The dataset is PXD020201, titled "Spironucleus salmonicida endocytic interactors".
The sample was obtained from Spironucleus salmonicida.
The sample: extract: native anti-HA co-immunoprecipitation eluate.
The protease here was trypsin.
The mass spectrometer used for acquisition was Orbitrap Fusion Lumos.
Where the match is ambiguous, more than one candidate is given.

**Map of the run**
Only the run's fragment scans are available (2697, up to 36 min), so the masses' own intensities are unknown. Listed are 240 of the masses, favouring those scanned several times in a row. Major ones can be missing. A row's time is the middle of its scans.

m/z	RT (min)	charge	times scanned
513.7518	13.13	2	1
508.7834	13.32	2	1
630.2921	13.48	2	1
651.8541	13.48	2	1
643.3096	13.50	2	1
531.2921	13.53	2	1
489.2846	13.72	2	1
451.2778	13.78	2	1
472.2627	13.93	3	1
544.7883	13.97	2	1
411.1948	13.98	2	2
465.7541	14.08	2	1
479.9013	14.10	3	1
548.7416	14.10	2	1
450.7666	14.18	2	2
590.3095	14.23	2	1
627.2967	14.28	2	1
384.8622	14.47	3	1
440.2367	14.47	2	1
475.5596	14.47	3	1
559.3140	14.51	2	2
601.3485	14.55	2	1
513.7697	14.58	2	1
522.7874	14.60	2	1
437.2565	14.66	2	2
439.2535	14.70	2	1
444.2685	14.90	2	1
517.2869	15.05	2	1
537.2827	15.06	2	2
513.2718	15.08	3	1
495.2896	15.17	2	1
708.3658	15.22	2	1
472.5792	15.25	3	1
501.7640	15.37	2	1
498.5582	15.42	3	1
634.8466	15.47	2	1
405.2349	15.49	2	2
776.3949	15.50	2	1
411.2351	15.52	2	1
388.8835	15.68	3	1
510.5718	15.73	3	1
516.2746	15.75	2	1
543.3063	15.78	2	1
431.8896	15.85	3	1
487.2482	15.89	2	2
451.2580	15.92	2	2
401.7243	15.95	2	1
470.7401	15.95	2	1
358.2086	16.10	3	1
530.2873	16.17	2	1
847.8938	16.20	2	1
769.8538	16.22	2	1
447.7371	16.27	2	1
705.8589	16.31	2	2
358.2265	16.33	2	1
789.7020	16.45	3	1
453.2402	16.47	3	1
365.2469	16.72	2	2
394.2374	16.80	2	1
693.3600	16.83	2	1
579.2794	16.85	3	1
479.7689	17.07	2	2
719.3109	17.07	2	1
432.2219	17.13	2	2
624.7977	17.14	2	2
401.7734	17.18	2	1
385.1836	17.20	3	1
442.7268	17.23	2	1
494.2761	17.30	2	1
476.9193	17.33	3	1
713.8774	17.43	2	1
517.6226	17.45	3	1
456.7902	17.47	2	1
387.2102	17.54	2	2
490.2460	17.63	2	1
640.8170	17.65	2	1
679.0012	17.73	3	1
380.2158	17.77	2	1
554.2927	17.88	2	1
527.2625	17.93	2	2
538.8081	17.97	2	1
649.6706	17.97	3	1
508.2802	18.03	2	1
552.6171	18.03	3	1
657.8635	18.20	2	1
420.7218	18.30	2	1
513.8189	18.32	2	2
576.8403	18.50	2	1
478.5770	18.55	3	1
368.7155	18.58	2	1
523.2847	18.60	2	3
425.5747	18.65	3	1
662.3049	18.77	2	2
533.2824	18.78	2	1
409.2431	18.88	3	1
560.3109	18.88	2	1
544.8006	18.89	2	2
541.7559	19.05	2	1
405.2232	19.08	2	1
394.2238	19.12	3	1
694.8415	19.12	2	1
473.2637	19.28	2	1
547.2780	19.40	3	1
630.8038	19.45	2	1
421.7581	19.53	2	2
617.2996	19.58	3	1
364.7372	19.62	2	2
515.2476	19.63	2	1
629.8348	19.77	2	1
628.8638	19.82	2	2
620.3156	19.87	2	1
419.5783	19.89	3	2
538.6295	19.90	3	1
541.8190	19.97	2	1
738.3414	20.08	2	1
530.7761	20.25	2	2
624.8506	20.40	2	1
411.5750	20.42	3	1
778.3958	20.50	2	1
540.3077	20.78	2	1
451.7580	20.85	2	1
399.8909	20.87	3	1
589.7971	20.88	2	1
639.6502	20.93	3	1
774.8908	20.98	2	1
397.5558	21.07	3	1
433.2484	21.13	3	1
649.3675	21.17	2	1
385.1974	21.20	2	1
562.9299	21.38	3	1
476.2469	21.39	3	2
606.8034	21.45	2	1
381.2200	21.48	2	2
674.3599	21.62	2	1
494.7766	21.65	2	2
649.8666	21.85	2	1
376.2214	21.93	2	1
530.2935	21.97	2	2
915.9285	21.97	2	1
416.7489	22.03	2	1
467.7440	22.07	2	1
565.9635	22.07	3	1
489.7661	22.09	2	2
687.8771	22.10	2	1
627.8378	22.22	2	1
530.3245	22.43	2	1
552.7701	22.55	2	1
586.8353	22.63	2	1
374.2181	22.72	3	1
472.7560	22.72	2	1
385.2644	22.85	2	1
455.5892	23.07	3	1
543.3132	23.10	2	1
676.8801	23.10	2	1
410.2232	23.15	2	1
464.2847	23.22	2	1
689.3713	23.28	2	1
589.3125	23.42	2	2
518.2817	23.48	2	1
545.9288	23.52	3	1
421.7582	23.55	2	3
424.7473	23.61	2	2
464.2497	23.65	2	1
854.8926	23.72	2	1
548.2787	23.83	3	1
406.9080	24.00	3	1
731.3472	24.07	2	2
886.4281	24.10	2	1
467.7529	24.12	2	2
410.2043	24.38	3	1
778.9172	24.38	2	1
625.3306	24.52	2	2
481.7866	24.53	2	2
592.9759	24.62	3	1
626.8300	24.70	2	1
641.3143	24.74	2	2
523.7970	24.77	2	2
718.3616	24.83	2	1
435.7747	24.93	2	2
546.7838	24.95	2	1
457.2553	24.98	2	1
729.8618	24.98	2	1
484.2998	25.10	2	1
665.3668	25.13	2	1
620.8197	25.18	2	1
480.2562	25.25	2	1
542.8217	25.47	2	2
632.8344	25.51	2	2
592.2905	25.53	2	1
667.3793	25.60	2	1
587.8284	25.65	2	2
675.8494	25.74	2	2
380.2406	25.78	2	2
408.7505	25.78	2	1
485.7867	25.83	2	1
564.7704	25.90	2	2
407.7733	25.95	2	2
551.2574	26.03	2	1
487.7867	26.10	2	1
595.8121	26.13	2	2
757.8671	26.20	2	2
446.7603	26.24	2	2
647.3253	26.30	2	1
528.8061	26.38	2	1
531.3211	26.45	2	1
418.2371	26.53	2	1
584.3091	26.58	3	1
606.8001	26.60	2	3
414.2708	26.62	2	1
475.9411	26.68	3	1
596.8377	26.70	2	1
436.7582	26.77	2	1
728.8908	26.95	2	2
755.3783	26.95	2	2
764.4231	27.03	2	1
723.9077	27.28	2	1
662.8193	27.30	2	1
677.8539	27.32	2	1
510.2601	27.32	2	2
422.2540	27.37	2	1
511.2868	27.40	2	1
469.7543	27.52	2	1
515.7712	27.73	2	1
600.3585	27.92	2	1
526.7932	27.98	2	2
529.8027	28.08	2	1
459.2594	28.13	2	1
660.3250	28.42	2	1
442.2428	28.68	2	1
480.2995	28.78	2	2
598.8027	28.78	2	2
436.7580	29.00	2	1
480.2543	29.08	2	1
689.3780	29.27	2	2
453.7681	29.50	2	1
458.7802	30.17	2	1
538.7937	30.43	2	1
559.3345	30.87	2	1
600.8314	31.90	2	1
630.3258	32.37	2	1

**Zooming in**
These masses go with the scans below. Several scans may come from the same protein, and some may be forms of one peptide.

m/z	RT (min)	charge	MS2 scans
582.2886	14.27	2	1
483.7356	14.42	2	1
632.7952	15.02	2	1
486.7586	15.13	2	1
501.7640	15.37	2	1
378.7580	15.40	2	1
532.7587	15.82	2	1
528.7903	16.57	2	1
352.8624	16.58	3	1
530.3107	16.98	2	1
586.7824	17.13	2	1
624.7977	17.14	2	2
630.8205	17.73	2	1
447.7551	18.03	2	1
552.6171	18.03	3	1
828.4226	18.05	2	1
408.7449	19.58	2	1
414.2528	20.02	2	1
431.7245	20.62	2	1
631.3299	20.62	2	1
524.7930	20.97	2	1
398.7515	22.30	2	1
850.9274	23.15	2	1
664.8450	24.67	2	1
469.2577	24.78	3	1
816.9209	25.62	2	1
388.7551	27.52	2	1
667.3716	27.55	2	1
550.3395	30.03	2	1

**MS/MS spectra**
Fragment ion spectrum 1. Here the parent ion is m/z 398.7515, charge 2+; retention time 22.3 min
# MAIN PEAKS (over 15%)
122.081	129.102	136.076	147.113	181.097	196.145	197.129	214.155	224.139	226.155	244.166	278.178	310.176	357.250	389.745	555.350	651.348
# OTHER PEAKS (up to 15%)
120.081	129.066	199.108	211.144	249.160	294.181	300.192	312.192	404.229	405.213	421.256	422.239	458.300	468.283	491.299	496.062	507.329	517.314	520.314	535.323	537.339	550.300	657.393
Annotation: 129.102: y1-H2O, 147.113: y1, 181.097: internal PT-H2O, 199.108: internal PT, 211.144: internal LP, 214.155: a2, 224.139: b2-H2O, 226.155: y2-H2O, 244.166: y2, 278.178: y5 2+, 294.181: internal LPT-H2O, 312.192: internal LPT, 357.250: y3, 389.745: p-H2O 2+, 422.239: b4-H2O, 458.300: y4, 535.323: b5-H2O, 537.339: y5-H2O, 555.350: y5
Peptide call: QLPTIPK
Confidence: firm, 99%
Competing matches: none
Source protein: Uncharacterized protein (SS50377_11239, V6LVF1)

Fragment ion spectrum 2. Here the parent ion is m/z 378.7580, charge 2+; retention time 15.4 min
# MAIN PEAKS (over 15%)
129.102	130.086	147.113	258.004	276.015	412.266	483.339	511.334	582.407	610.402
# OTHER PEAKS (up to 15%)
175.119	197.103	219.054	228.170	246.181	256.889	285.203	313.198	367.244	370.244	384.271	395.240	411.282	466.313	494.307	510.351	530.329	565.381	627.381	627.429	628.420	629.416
Annotation: 129.102: y1-H2O, 130.086: y1-NH3, 147.113: y1, 197.103: b2-NH3, 228.170: y2-H2O, 246.181: y2, 285.203: a3, 313.198: b3, 370.244: p-NH3 2+, 384.271: a4, 395.240: b4-NH3, 412.266: b4, 483.339: a5, 494.307: b5-NH3, 511.334: b5, 582.407: a6, 610.402: b6
Peptide call: RGVVVVK
Confidence: good, 95%
Competing matches: none
Source protein: 26S proteasome regulatory subunit (SS50377_13768, V6LZD4)

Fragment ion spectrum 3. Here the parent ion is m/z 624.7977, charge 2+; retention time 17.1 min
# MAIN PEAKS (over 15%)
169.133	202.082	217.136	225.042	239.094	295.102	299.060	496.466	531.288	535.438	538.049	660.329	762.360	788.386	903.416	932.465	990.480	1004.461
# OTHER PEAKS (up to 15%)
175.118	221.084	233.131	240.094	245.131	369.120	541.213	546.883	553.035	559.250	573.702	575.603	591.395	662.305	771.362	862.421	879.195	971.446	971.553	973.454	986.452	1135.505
Annotation: 175.118: y1, 217.136: a2, 245.131: b2, 531.288: y4, 559.250: y9-H2O 2+, 660.329: y5, 771.362: y6-NH3, 788.386: y6, 903.416: y7, 986.452: y8-H2O, 1004.461: y8, 1135.505: y9
Peptide call: LMTDQEEQVR
Confidence: firm, 99%
Competing matches: none
Source protein: 26S proteasome regulatory subunit (SS50377_13768, V6LZD4)

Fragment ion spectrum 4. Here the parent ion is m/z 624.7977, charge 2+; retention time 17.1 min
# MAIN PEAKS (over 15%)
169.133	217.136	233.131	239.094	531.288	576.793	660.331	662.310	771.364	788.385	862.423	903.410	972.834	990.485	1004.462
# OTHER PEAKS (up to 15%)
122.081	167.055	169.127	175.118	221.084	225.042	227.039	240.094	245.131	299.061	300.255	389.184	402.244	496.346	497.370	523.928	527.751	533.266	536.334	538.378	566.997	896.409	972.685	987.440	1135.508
The same precursor as scan 3 and at about the same time. The peaks in common include that scan's b2, y1, y4, y5, y6, y7, y8 and y9.
Annotation: 175.118: y1, 217.136: a2, 245.131: b2, 402.244: y3, 531.288: y4, 660.331: y5, 771.364: y6-NH3, 788.385: y6, 903.410: y7, 987.440: y8-NH3, 1004.462: y8, 1135.508: y9
Peptide call: LMTDQEEQVR
Confidence: firm, 99%
Competing matches: none
Source protein: 26S proteasome regulatory subunit (SS50377_13768, V6LZD4)

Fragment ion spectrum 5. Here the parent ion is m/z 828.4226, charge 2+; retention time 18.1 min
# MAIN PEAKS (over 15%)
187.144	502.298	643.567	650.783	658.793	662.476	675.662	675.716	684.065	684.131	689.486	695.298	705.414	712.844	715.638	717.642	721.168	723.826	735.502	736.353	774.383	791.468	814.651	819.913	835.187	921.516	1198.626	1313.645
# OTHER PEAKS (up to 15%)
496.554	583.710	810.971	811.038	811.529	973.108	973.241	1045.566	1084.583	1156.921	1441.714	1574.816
Annotation: 187.144: a2, 502.298: y4, 712.844: y11-NH3 2+, 819.913: p-NH3 2+, 921.516: y7, 1084.583: y8, 1198.626: y9, 1313.645: y10, 1441.714: y11
Peptide call: TLQDNYYQKNQLK
Confidence: firm, 99%
Competing matches: none
Source protein: 26S proteasome regulatory subunit (SS50377_13768, V6LZD4)

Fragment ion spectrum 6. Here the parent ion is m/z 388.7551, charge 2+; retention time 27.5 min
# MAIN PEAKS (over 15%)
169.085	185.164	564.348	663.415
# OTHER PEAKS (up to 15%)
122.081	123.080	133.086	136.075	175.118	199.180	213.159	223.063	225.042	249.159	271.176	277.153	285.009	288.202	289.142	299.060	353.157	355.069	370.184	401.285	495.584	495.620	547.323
Annotation: -
Peptide call: unassigned

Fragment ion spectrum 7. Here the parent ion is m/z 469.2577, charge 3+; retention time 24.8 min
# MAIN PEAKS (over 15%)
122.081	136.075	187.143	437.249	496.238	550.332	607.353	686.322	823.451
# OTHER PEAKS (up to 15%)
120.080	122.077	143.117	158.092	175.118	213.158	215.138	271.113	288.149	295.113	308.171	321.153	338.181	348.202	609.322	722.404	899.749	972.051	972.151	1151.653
Annotation: 136.075: immonium Y, 143.117: a2, 158.092: y1-NH3, 175.118: y1, 213.158: internal LV, 308.171: b3, 321.153: y2-NH3, 338.181: y2, 437.249: y3, 550.332: y4, 607.353: y5, 609.322: y10-H2O 2+, 686.322: b6
Peptide call: LGHYSQIGLVYR
Confidence: firm, 99%
Competing matches: none
Source protein: 26S proteasome regulatory subunit (SS50377_13768, V6LZD4)

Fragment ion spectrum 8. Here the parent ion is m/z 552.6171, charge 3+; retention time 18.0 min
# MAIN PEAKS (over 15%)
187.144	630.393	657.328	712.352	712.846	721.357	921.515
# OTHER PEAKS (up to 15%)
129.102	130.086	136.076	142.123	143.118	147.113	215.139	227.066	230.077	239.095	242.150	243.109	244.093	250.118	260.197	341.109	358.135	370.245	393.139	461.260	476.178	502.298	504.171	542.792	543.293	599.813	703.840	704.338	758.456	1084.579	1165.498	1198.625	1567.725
The same neutral mass as scan 5, at another charge and at about the same time. The peaks in common include that scan's y4, y7, y8 and y9.
Annotation: 129.102: y1-H2O, 130.086: y1-NH3, 136.076: immonium Y, 147.113: y1, 187.144: a2, 215.139: b2, 230.077: internal DN, 242.150: internal LQ, 243.109: internal NQ, 244.093: internal QD, 260.197: y2, 358.135: internal QDN, 370.245: y3-H2O, 393.139: internal DNY, 461.260: y7 2+, 502.298: y4, 542.792: y8 2+, 599.813: y9 2+, 630.393: y5, 657.328: y10 2+, 712.352: y11-H2O 2+, 712.846: y11-NH3 2+, 721.357: y11 2+, 758.456: y6, 921.515: y7, 1084.579: y8, 1198.625: y9
Peptide call: TLQDNYYQKNQLK
Confidence: firm, 99%
Competing matches: none
Source protein: 26S proteasome regulatory subunit (SS50377_13768, V6LZD4)

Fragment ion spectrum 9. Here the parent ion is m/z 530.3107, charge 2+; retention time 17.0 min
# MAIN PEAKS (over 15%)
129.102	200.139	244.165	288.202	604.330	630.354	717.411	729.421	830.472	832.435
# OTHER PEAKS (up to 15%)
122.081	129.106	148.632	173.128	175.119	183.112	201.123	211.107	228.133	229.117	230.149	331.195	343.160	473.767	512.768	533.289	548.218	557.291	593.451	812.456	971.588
Annotation: 173.128: internal TV-CO, 175.119: y1, 183.112: internal TV-H2O, 200.139: internal VQ-CO, 201.123: internal TV, 228.133: internal VQ, 229.117: internal DI, 230.149: b2, 288.202: y2, 331.195: b3, 343.160: internal VQD, 630.354: y5, 729.421: y6, 812.456: y7-H2O, 830.472: y7
Peptide call: TKTVVQDIR
Confidence: firm, 99%
Competing matches: none
Source protein: 26S proteasome regulatory subunit (SS50377_13768, V6LZD4)

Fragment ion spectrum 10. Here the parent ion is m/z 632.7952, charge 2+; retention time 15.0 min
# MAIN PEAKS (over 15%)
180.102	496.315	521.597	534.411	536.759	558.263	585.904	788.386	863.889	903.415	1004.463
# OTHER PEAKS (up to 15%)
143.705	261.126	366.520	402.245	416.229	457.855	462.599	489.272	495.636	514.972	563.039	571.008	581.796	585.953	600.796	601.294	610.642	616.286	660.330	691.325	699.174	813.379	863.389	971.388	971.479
Against scan 3, the neutral mass is about 16.00 Da heavier. Shared peaks include scan 3's y5, y6, y7 and y8. Shifted by that mass: scan 3's b2 to 261.126.
Annotation: 261.126: b2, 402.245: y3, 600.796: p-CH4SO 2+, 601.294: p-CH4SO 2+ 13C, 660.330: y5, 788.386: y6, 903.415: y7, 1004.463: y8
Peptide call: LM(+15.99)TDQEEQVR
Confidence: firm, 99%
Competing matches: none
Source protein: 26S proteasome regulatory subunit (SS50377_13768, V6LZD4)

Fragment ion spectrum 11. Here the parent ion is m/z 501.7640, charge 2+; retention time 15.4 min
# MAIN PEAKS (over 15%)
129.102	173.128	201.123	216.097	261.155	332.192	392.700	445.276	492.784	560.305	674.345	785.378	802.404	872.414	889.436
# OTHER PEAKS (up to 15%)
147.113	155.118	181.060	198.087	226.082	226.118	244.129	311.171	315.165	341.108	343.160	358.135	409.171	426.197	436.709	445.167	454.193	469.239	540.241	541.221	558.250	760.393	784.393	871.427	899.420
Annotation: 129.102: y1-H2O, 147.113: y1, 173.128: a2, 198.087: internal SQ-H2O, 201.123: b2, 216.097: internal SQ, 244.129: y2-NH3, 261.155: y2, 311.171: b3-H2O, 315.165: y3-NH3, 332.192: y3, 343.160: internal NDL, 358.135: internal QND, 392.700: y7-H2O 2+, 426.197: b4-NH3, 436.709: y8-NH3 2+, 445.167: internal SQND, 445.276: y4, 540.241: b5-H2O, 541.221: b5-NH3, 558.250: b5, 560.305: y5, 674.345: y6, 784.393: y7-H2O, 785.378: y7-NH3, 802.404: y7, 871.427: y8-H2O, 872.414: y8-NH3, 889.436: y8
Peptide call: LSQNDLANK
Confidence: firm, 99%
Competing matches: none
Source protein: 26S proteasome regulatory subunit (SS50377_13768, V6LZD4)

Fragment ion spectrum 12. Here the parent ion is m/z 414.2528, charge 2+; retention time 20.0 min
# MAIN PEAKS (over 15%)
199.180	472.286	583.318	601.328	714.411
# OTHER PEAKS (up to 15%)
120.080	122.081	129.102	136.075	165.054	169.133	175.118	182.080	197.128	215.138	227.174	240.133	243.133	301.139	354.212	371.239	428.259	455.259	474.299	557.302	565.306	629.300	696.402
Annotation: 169.133: internal PV-CO, 175.118: y1, 197.128: internal PV, 199.180: a2, 215.138: internal LE-CO, 227.174: b2, 243.133: internal LE, 354.212: y3-NH3, 371.239: y3, 455.259: y4-NH3, 472.286: y4, 583.318: y5-H2O, 601.328: y5, 696.402: y6-H2O, 714.411: y6
Peptide call: ILETPVR
Confidence: good, 95%
Competing matches: none
Source protein: 26S proteasome regulatory subunit (SS50377_13768, V6LZD4)

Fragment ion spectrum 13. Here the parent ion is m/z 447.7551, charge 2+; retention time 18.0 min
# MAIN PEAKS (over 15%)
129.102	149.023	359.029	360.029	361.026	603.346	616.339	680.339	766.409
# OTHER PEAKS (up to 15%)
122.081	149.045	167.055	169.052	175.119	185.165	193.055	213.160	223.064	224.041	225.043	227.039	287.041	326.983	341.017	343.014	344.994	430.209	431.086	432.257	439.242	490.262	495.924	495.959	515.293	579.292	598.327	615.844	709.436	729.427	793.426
Annotation: 175.119: y1, 439.242: p-NH3 2+, 490.262: y4, 603.346: y5, 766.409: y6
Peptide call: KYISLDR
Confidence: good, 90%
Competing matches: none
Source protein: 26S proteasome regulatory subunit (SS50377_13768, V6LZD4)

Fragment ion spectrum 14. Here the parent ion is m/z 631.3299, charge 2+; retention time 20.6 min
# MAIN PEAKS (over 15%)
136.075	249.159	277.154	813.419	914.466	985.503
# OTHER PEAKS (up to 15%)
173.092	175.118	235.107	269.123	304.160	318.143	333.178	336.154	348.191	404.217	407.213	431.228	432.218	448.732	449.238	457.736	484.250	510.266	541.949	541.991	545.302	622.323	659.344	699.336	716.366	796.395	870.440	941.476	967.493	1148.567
Annotation: 136.075: immonium Y, 173.092: internal AT, 175.118: y1, 235.107: internal YA, 249.159: a2, 269.123: internal PGN, 277.154: b2, 304.160: y2, 318.143: internal YAT-H2O, 336.154: internal YAT, 348.191: b3, 407.213: y7 2+, 431.228: b4-H2O, 432.218: y3, 448.732: y8-H2O 2+, 449.238: b4, 457.736: y8 2+, 484.250: y9-H2O 2+, 510.266: internal PGNLQ, 545.302: y4, 622.323: p-H2O 2+, 659.344: y5, 716.366: y6, 796.395: y7-NH3, 813.419: y7, 914.466: y8, 941.476: b9-NH3, 967.493: y9-H2O, 985.503: y9, 1148.567: y10
Peptide call: LYATPGNLQER
Confidence: firm, 99%
Competing matches: none
Source protein: 26S proteasome regulatory subunit (SS50377_13768, V6LZD4)

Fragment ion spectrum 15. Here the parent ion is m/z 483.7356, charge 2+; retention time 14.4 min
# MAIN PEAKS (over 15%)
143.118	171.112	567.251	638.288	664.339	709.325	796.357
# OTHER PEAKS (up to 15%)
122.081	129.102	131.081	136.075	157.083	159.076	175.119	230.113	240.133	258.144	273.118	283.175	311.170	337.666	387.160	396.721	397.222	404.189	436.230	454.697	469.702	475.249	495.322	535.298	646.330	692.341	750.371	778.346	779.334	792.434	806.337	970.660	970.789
Annotation: 131.081: internal SA-CO, 136.075: immonium Y, 143.118: a2, 159.076: internal SA, 171.112: b2, 175.119: y1, 230.113: internal SAA, 240.133: b3-H2O, 258.144: b3, 273.118: y2-NH3, 311.170: b4-H2O, 387.160: y3-NH3, 404.189: y3, 567.251: y4, 638.288: y5, 709.325: y6, 778.346: y7-H2O, 779.334: y7-NH3, 796.357: y7
Peptide call: AVSAAYNDR
Confidence: firm, 99%
Competing matches: none
Source protein: Uncharacterized protein (SS50377_11239, V6LVF1)

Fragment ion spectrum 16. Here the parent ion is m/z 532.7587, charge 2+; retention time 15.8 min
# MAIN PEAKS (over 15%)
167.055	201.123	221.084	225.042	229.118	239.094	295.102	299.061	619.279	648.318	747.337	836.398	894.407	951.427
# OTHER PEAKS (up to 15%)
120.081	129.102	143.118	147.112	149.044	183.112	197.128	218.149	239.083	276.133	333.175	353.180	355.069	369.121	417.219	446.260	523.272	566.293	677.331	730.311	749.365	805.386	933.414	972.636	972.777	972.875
Annotation: 129.102: y1-H2O, 147.112: y1, 201.123: a2, 218.149: y2, 229.118: b2, 333.175: y3, 446.260: y4, 648.318: y6, 749.365: y7, 836.398: y8, 933.414: y9-H2O, 951.427: y9
Peptide call: LDSTSDIDAK
Confidence: firm, 99%
Competing matches: none
Source protein: 26S proteasome regulatory subunit (SS50377_13768, V6LZD4)

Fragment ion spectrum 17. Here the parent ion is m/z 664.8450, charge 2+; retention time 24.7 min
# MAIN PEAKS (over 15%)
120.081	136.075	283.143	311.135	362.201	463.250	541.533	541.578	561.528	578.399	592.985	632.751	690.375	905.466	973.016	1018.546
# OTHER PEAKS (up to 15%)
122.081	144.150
Annotation: 120.081: immonium F, 136.075: immonium Y, 283.143: a2, 311.135: b2, 362.201: y3, 463.250: y4, 690.375: y6, 905.466: y8, 1018.546: y9
Peptide call: FYLSQNLTSQK
Confidence: firm, 99%
Competing matches: none
Source protein: Uncharacterized protein (SS50377_11239, V6LVF1)

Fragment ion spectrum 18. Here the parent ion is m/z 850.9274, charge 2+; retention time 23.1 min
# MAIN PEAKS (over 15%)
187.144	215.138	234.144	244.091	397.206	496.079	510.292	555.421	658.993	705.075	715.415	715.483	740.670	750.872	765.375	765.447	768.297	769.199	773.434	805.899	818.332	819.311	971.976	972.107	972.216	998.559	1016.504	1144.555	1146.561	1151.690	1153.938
Annotation: 187.144: a2, 215.138: b2, 234.144: y2, 397.206: y3, 510.292: y4, 1016.504: y8, 1144.555: y9
Peptide call: TIDQVQNTYQIYSK
Confidence: good, 90%
Competing matches: none
Source protein: Uncharacterized protein (SS50377_14232, V6LLZ1)

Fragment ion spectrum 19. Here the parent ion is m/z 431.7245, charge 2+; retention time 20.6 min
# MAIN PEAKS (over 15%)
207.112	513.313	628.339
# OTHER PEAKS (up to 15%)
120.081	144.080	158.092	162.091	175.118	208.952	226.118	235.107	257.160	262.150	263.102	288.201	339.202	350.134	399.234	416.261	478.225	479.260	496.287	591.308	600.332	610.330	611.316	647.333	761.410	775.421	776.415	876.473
Annotation: 120.081: immonium F, 158.092: y1-NH3, 175.118: y1, 207.112: a2, 226.118: internal PQ, 235.107: b2, 257.160: y4 2+, 263.102: internal FD, 288.201: y2, 339.202: internal PQI, 350.134: b3, 399.234: y3-NH3, 416.261: y3, 496.287: y4-NH3, 513.313: y4, 610.330: y5-H2O, 611.316: y5-NH3, 628.339: y5
Peptide call: SFDPQIR
Confidence: firm, 99%
Competing matches: none
Source protein: 26S proteasome regulatory subunit (SS50377_13768, V6LZD4)

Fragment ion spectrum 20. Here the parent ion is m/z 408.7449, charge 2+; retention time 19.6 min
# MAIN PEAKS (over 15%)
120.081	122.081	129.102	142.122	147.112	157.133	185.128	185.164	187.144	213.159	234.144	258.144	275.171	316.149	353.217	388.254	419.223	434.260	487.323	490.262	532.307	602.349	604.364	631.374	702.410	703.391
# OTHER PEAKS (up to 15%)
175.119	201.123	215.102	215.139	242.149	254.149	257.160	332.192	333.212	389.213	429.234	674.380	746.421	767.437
Annotation: 129.102: y1-H2O, 147.112: y1, 187.144: a2, 215.139: b2, 257.160: y2-H2O, 258.144: y2-NH3, 275.171: y2, 316.149: internal TDV, 388.254: y3, 429.234: b4, 487.323: y4, 602.349: y5, 703.391: y6
Peptide call: LTDVLQK
Confidence: firm, 99%
Competing matches: none
Source protein: 26S proteasome regulatory subunit (SS50377_13768, V6LZD4)

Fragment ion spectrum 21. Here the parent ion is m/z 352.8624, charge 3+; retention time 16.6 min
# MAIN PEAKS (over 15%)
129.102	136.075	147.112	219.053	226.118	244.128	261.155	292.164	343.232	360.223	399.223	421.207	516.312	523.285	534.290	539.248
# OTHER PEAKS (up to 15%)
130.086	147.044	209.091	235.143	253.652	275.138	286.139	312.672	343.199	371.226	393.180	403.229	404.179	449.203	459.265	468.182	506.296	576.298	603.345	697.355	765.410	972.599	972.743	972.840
Annotation: 129.102: y1-H2O, 130.086: y1-NH3, 136.075: immonium Y, 147.112: y1, 244.128: y2-NH3, 261.155: y2, 275.138: b2-NH3, 292.164: b2, 343.199: y3-NH3, 360.223: y3, 371.226: internal KEI, 404.179: b3-NH3, 421.207: b3, 506.296: a4, 523.285: y4, 534.290: b4, 697.355: b5, 765.410: y6
Peptide call: YKEIYVNK
Confidence: firm, 99%
Competing matches: none
Source protein: 26S proteasome regulatory subunit (SS50377_13768, V6LZD4)

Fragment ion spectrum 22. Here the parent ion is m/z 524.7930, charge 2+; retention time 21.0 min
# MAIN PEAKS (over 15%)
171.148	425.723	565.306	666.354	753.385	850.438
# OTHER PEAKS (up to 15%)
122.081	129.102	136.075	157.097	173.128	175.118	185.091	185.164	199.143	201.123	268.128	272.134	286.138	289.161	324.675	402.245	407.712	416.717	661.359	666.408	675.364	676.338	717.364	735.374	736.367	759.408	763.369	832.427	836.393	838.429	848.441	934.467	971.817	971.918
Annotation: 136.075: immonium Y, 157.097: internal PS-CO, 171.148: a2, 175.118: y1, 185.091: internal PS, 199.143: b2, 268.128: internal PST-H2O, 272.134: y2-NH3, 286.138: internal PST, 289.161: y2, 324.675: y5-H2O 2+, 402.245: y3, 416.717: y7-H2O 2+, 425.723: y7 2+, 565.306: y4, 666.354: y5, 735.374: y6-H2O, 753.385: y6, 832.427: y7-H2O, 850.438: y7
Peptide call: VVPSTYLNR
Confidence: firm, 99%
Competing matches: none
Source protein: Uncharacterized protein (SS50377_11239, V6LVF1)

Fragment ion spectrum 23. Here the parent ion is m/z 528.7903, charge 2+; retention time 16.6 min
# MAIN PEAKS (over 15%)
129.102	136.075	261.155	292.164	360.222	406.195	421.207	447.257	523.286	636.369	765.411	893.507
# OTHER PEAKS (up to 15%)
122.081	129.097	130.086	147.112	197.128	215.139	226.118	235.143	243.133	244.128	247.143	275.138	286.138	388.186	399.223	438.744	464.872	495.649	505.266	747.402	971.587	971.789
Same neutral mass as scan 21, in a different charge state and at about the same time. The peaks in common include scan 21's b2, b3, y1, y2, y3, y4 and y6.
Annotation: 129.102: y1-H2O, 130.086: y1-NH3, 136.075: immonium Y, 147.112: y1, 215.139: internal EI-CO, 243.133: internal EI, 244.128: y2-NH3, 261.155: y2, 275.138: b2-NH3, 292.164: b2, 360.222: y3, 388.186: internal EIY-H2O, 406.195: internal EIY, 421.207: b3, 438.744: y7-NH3 2+, 447.257: y7 2+, 505.266: internal EIYV, 523.286: y4, 636.369: y5, 747.402: y6-H2O, 765.411: y6, 893.507: y7
Peptide call: YKEIYVNK
Confidence: firm, 99%
Competing matches: none
Source protein: 26S proteasome regulatory subunit (SS50377_13768, V6LZD4)

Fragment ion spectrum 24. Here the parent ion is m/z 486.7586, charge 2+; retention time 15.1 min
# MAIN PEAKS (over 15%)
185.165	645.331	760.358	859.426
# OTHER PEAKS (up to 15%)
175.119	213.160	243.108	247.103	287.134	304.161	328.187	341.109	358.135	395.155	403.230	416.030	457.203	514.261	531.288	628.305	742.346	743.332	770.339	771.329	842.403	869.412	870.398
Annotation: 175.119: y1, 185.165: a2, 213.160: b2, 243.108: internal NQ, 287.134: y2-NH3, 304.161: y2, 328.187: b3, 358.135: internal DNQ, 403.230: y3, 457.203: internal VDNQ, 514.261: y4-NH3, 531.288: y4, 628.305: y5-NH3, 645.331: y5, 742.346: y6-H2O, 743.332: y6-NH3, 760.358: y6, 842.403: y7-NH3, 859.426: y7
Peptide call: LVDNQVER
Confidence: firm, 99%
Competing matches: none
Source protein: 26S proteasome regulatory subunit (SS50377_13768, V6LZD4)

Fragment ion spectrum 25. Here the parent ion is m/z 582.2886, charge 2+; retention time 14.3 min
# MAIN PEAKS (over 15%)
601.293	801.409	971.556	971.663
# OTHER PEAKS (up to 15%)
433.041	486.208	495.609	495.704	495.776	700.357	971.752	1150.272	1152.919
Annotation: 601.293: y5, 700.357: y6, 801.409: y7
Peptide call: YAQTVPNNEK
Confidence: good, 90%
Competing matches: none
Source protein: 26S proteasome regulatory subunit (SS50377_13768, V6LZD4)

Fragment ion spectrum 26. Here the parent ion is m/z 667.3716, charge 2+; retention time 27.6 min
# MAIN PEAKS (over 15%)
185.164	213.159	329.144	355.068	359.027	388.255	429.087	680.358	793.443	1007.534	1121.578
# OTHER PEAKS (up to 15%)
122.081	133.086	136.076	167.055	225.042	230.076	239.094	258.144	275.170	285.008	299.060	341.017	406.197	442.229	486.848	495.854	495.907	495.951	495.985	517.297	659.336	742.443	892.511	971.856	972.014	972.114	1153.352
Annotation: 136.076: immonium Y, 185.164: a2, 213.159: b2, 230.076: internal ND, 258.144: y2-NH3, 275.170: y2, 329.144: internal VND, 388.255: y3, 406.197: internal IYE, 442.229: b4, 517.297: y4, 680.358: y5, 793.443: y6, 892.511: y7, 1007.534: y8, 1121.578: y9
Peptide call: IVNDVIYELQK
Confidence: firm, 99%
Competing matches: none
Source protein: 26S proteasome regulatory subunit (SS50377_13768, V6LZD4)

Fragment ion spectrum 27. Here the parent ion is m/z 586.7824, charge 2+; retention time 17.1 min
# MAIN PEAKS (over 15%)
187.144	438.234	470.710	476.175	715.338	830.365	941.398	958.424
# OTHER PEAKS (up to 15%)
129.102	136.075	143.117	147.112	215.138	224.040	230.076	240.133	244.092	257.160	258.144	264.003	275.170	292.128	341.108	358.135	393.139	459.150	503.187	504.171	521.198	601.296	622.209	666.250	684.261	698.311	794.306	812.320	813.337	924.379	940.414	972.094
Against scan 8, this peptide measures about 483.28 Da lighter. The peaks in common include scan 8's b2 and y1. Moved by the same mass: that scan's y6 to 275.170 (y2 here), y7 to 438.234 (y3 here), y8 to 601.296 (y4 here), y9 to 715.338 (y5 here).
Annotation: 129.102: y1-H2O, 136.075: immonium Y, 147.112: y1, 187.144: a2, 215.138: b2, 230.076: internal DN, 244.092: internal QD, 257.160: y2-H2O, 258.144: y2-NH3, 275.170: y2, 292.128: internal YQ, 358.135: internal QDN, 393.139: internal DNY, 438.234: y3, 470.710: y7-H2O 2+, 521.198: internal QDNY, 601.296: y4, 698.311: y5-NH3, 715.338: y5, 813.337: y6-NH3, 830.365: y6, 940.414: y7-H2O, 941.398: y7-NH3, 958.424: y7
Peptide call: TLQDNYYQK
Confidence: firm, 99%
Competing matches: none
Source protein: 26S proteasome regulatory subunit (SS50377_13768, V6LZD4)

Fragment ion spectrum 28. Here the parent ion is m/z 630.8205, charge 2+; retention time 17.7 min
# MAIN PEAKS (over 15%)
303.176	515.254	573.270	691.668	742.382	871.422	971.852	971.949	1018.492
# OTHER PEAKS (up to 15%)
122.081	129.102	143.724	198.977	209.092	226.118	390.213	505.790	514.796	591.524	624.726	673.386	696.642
Annotation: 226.118: b2-NH3, 303.176: y2, 390.213: b3, 515.254: y4, 742.382: y6, 871.422: y7, 1018.492: y8
Peptide call: NKFENLPDQR
Confidence: firm, 99%
Competing matches: none
Source protein: Uncharacterized protein (SS50377_11239, V6LVF1)

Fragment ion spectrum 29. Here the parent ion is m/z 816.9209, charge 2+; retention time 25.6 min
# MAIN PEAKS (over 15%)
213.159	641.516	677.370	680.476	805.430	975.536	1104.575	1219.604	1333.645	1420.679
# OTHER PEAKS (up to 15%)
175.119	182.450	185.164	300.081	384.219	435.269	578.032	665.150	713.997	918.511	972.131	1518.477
Annotation: 175.119: y1, 185.164: a2, 213.159: b2, 435.269: y3, 677.370: y5, 805.430: y6, 918.511: y7, 975.536: y8, 1104.575: y9, 1219.604: y10, 1333.645: y11, 1420.679: y12
Peptide call: VLSNDEGIQNQFIR
Confidence: firm, 99%
Competing matches: none
Source protein: Uncharacterized protein (SS50377_27325, A0A9P8LMV2)

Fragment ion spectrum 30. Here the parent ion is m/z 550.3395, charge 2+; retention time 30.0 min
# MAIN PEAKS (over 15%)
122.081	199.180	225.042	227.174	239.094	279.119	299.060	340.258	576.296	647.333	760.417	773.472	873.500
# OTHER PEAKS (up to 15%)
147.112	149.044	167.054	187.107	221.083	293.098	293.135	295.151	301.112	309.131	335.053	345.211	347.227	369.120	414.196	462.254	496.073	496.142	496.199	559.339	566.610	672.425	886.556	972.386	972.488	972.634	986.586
Annotation: 147.112: y1, 199.180: a2, 227.174: b2, 301.112: internal AND, 340.258: b3, 347.227: y3, 414.196: internal LAND, 462.254: y4, 576.296: y5, 647.333: y6, 760.417: y7, 873.500: y8, 986.586: y9
Peptide call: LLLLANDLSK
Confidence: firm, 99%
Competing matches: none
Source protein: 26S proteasome regulatory subunit (SS50377_13768, V6LZD4)

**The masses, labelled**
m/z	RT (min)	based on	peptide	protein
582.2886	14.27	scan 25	YAQTVPNNEK	26S proteasome regulatory subunit (V6LZD4)
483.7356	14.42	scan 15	AVSAAYNDR	Uncharacterized protein (V6LVF1)
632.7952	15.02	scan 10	LM(+15.99)TDQEEQVR	26S proteasome regulatory subunit (V6LZD4)
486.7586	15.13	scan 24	LVDNQVER	26S proteasome regulatory subunit (V6LZD4)
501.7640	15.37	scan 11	LSQNDLANK	26S proteasome regulatory subunit (V6LZD4)
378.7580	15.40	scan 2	RGVVVVK	26S proteasome regulatory subunit (V6LZD4)
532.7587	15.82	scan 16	LDSTSDIDAK	26S proteasome regulatory subunit (V6LZD4)
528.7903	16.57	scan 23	YKEIYVNK	26S proteasome regulatory subunit (V6LZD4)
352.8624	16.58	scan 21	YKEIYVNK	26S proteasome regulatory subunit (V6LZD4)
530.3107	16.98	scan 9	TKTVVQDIR	26S proteasome regulatory subunit (V6LZD4)
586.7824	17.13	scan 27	TLQDNYYQK	26S proteasome regulatory subunit (V6LZD4)
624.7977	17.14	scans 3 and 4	LMTDQEEQVR	26S proteasome regulatory subunit (V6LZD4)
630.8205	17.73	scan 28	NKFENLPDQR	Uncharacterized protein (V6LVF1)
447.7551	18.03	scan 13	KYISLDR	26S proteasome regulatory subunit (V6LZD4)
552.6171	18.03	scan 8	TLQDNYYQKNQLK	26S proteasome regulatory subunit (V6LZD4)
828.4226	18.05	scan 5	TLQDNYYQKNQLK	26S proteasome regulatory subunit (V6LZD4)
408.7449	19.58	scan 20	LTDVLQK	26S proteasome regulatory subunit (V6LZD4)
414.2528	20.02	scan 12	ILETPVR	26S proteasome regulatory subunit (V6LZD4)
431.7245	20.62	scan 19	SFDPQIR	26S proteasome regulatory subunit (V6LZD4)
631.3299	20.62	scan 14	LYATPGNLQER	26S proteasome regulatory subunit (V6LZD4)
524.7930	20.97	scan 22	VVPSTYLNR	Uncharacterized protein (V6LVF1)
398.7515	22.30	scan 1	QLPTIPK	Uncharacterized protein (V6LVF1)
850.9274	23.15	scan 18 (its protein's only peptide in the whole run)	TIDQVQNTYQIYSK	Uncharacterized protein (V6LLZ1) (rests on one peptide)
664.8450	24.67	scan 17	FYLSQNLTSQK	Uncharacterized protein (V6LVF1)
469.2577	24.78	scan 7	LGHYSQIGLVYR	26S proteasome regulatory subunit (V6LZD4)
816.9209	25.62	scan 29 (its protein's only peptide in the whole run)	VLSNDEGIQNQFIR	Uncharacterized protein (A0A9P8LMV2) (rests on one peptide)
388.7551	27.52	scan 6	unassigned	-
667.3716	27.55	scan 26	IVNDVIYELQK	26S proteasome regulatory subunit (V6LZD4)
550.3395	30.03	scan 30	LLLLANDLSK	26S proteasome regulatory subunit (V6LZD4)

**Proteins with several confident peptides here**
- Scans 1, 15, 17, 22 and 28: 5 peptides of Uncharacterized protein (SS50377_11239, V6LVF1). These scans cover residues 5-15, 34-43, 516-524, 1060-1068 and 1177-1183 of its 1253 residues.
- Scans 2, 3, 4, 5, 7, 8, 9, 10, 11, 12, 13, 14, 16, 19, 20, 21, 23, 24, 25, 26, 27 and 30: 18 peptides of 26S proteasome regulatory subunit (SS50377_13768, V6LZD4). These scans cover residues 34-43, 118-126, 201-213, 259-269, 304-310, 360-371, 466-475, 578-587, 625-631, 657-666, 725-743, 884-892, 927-933, 946-960 and 978-984 of its 989 residues.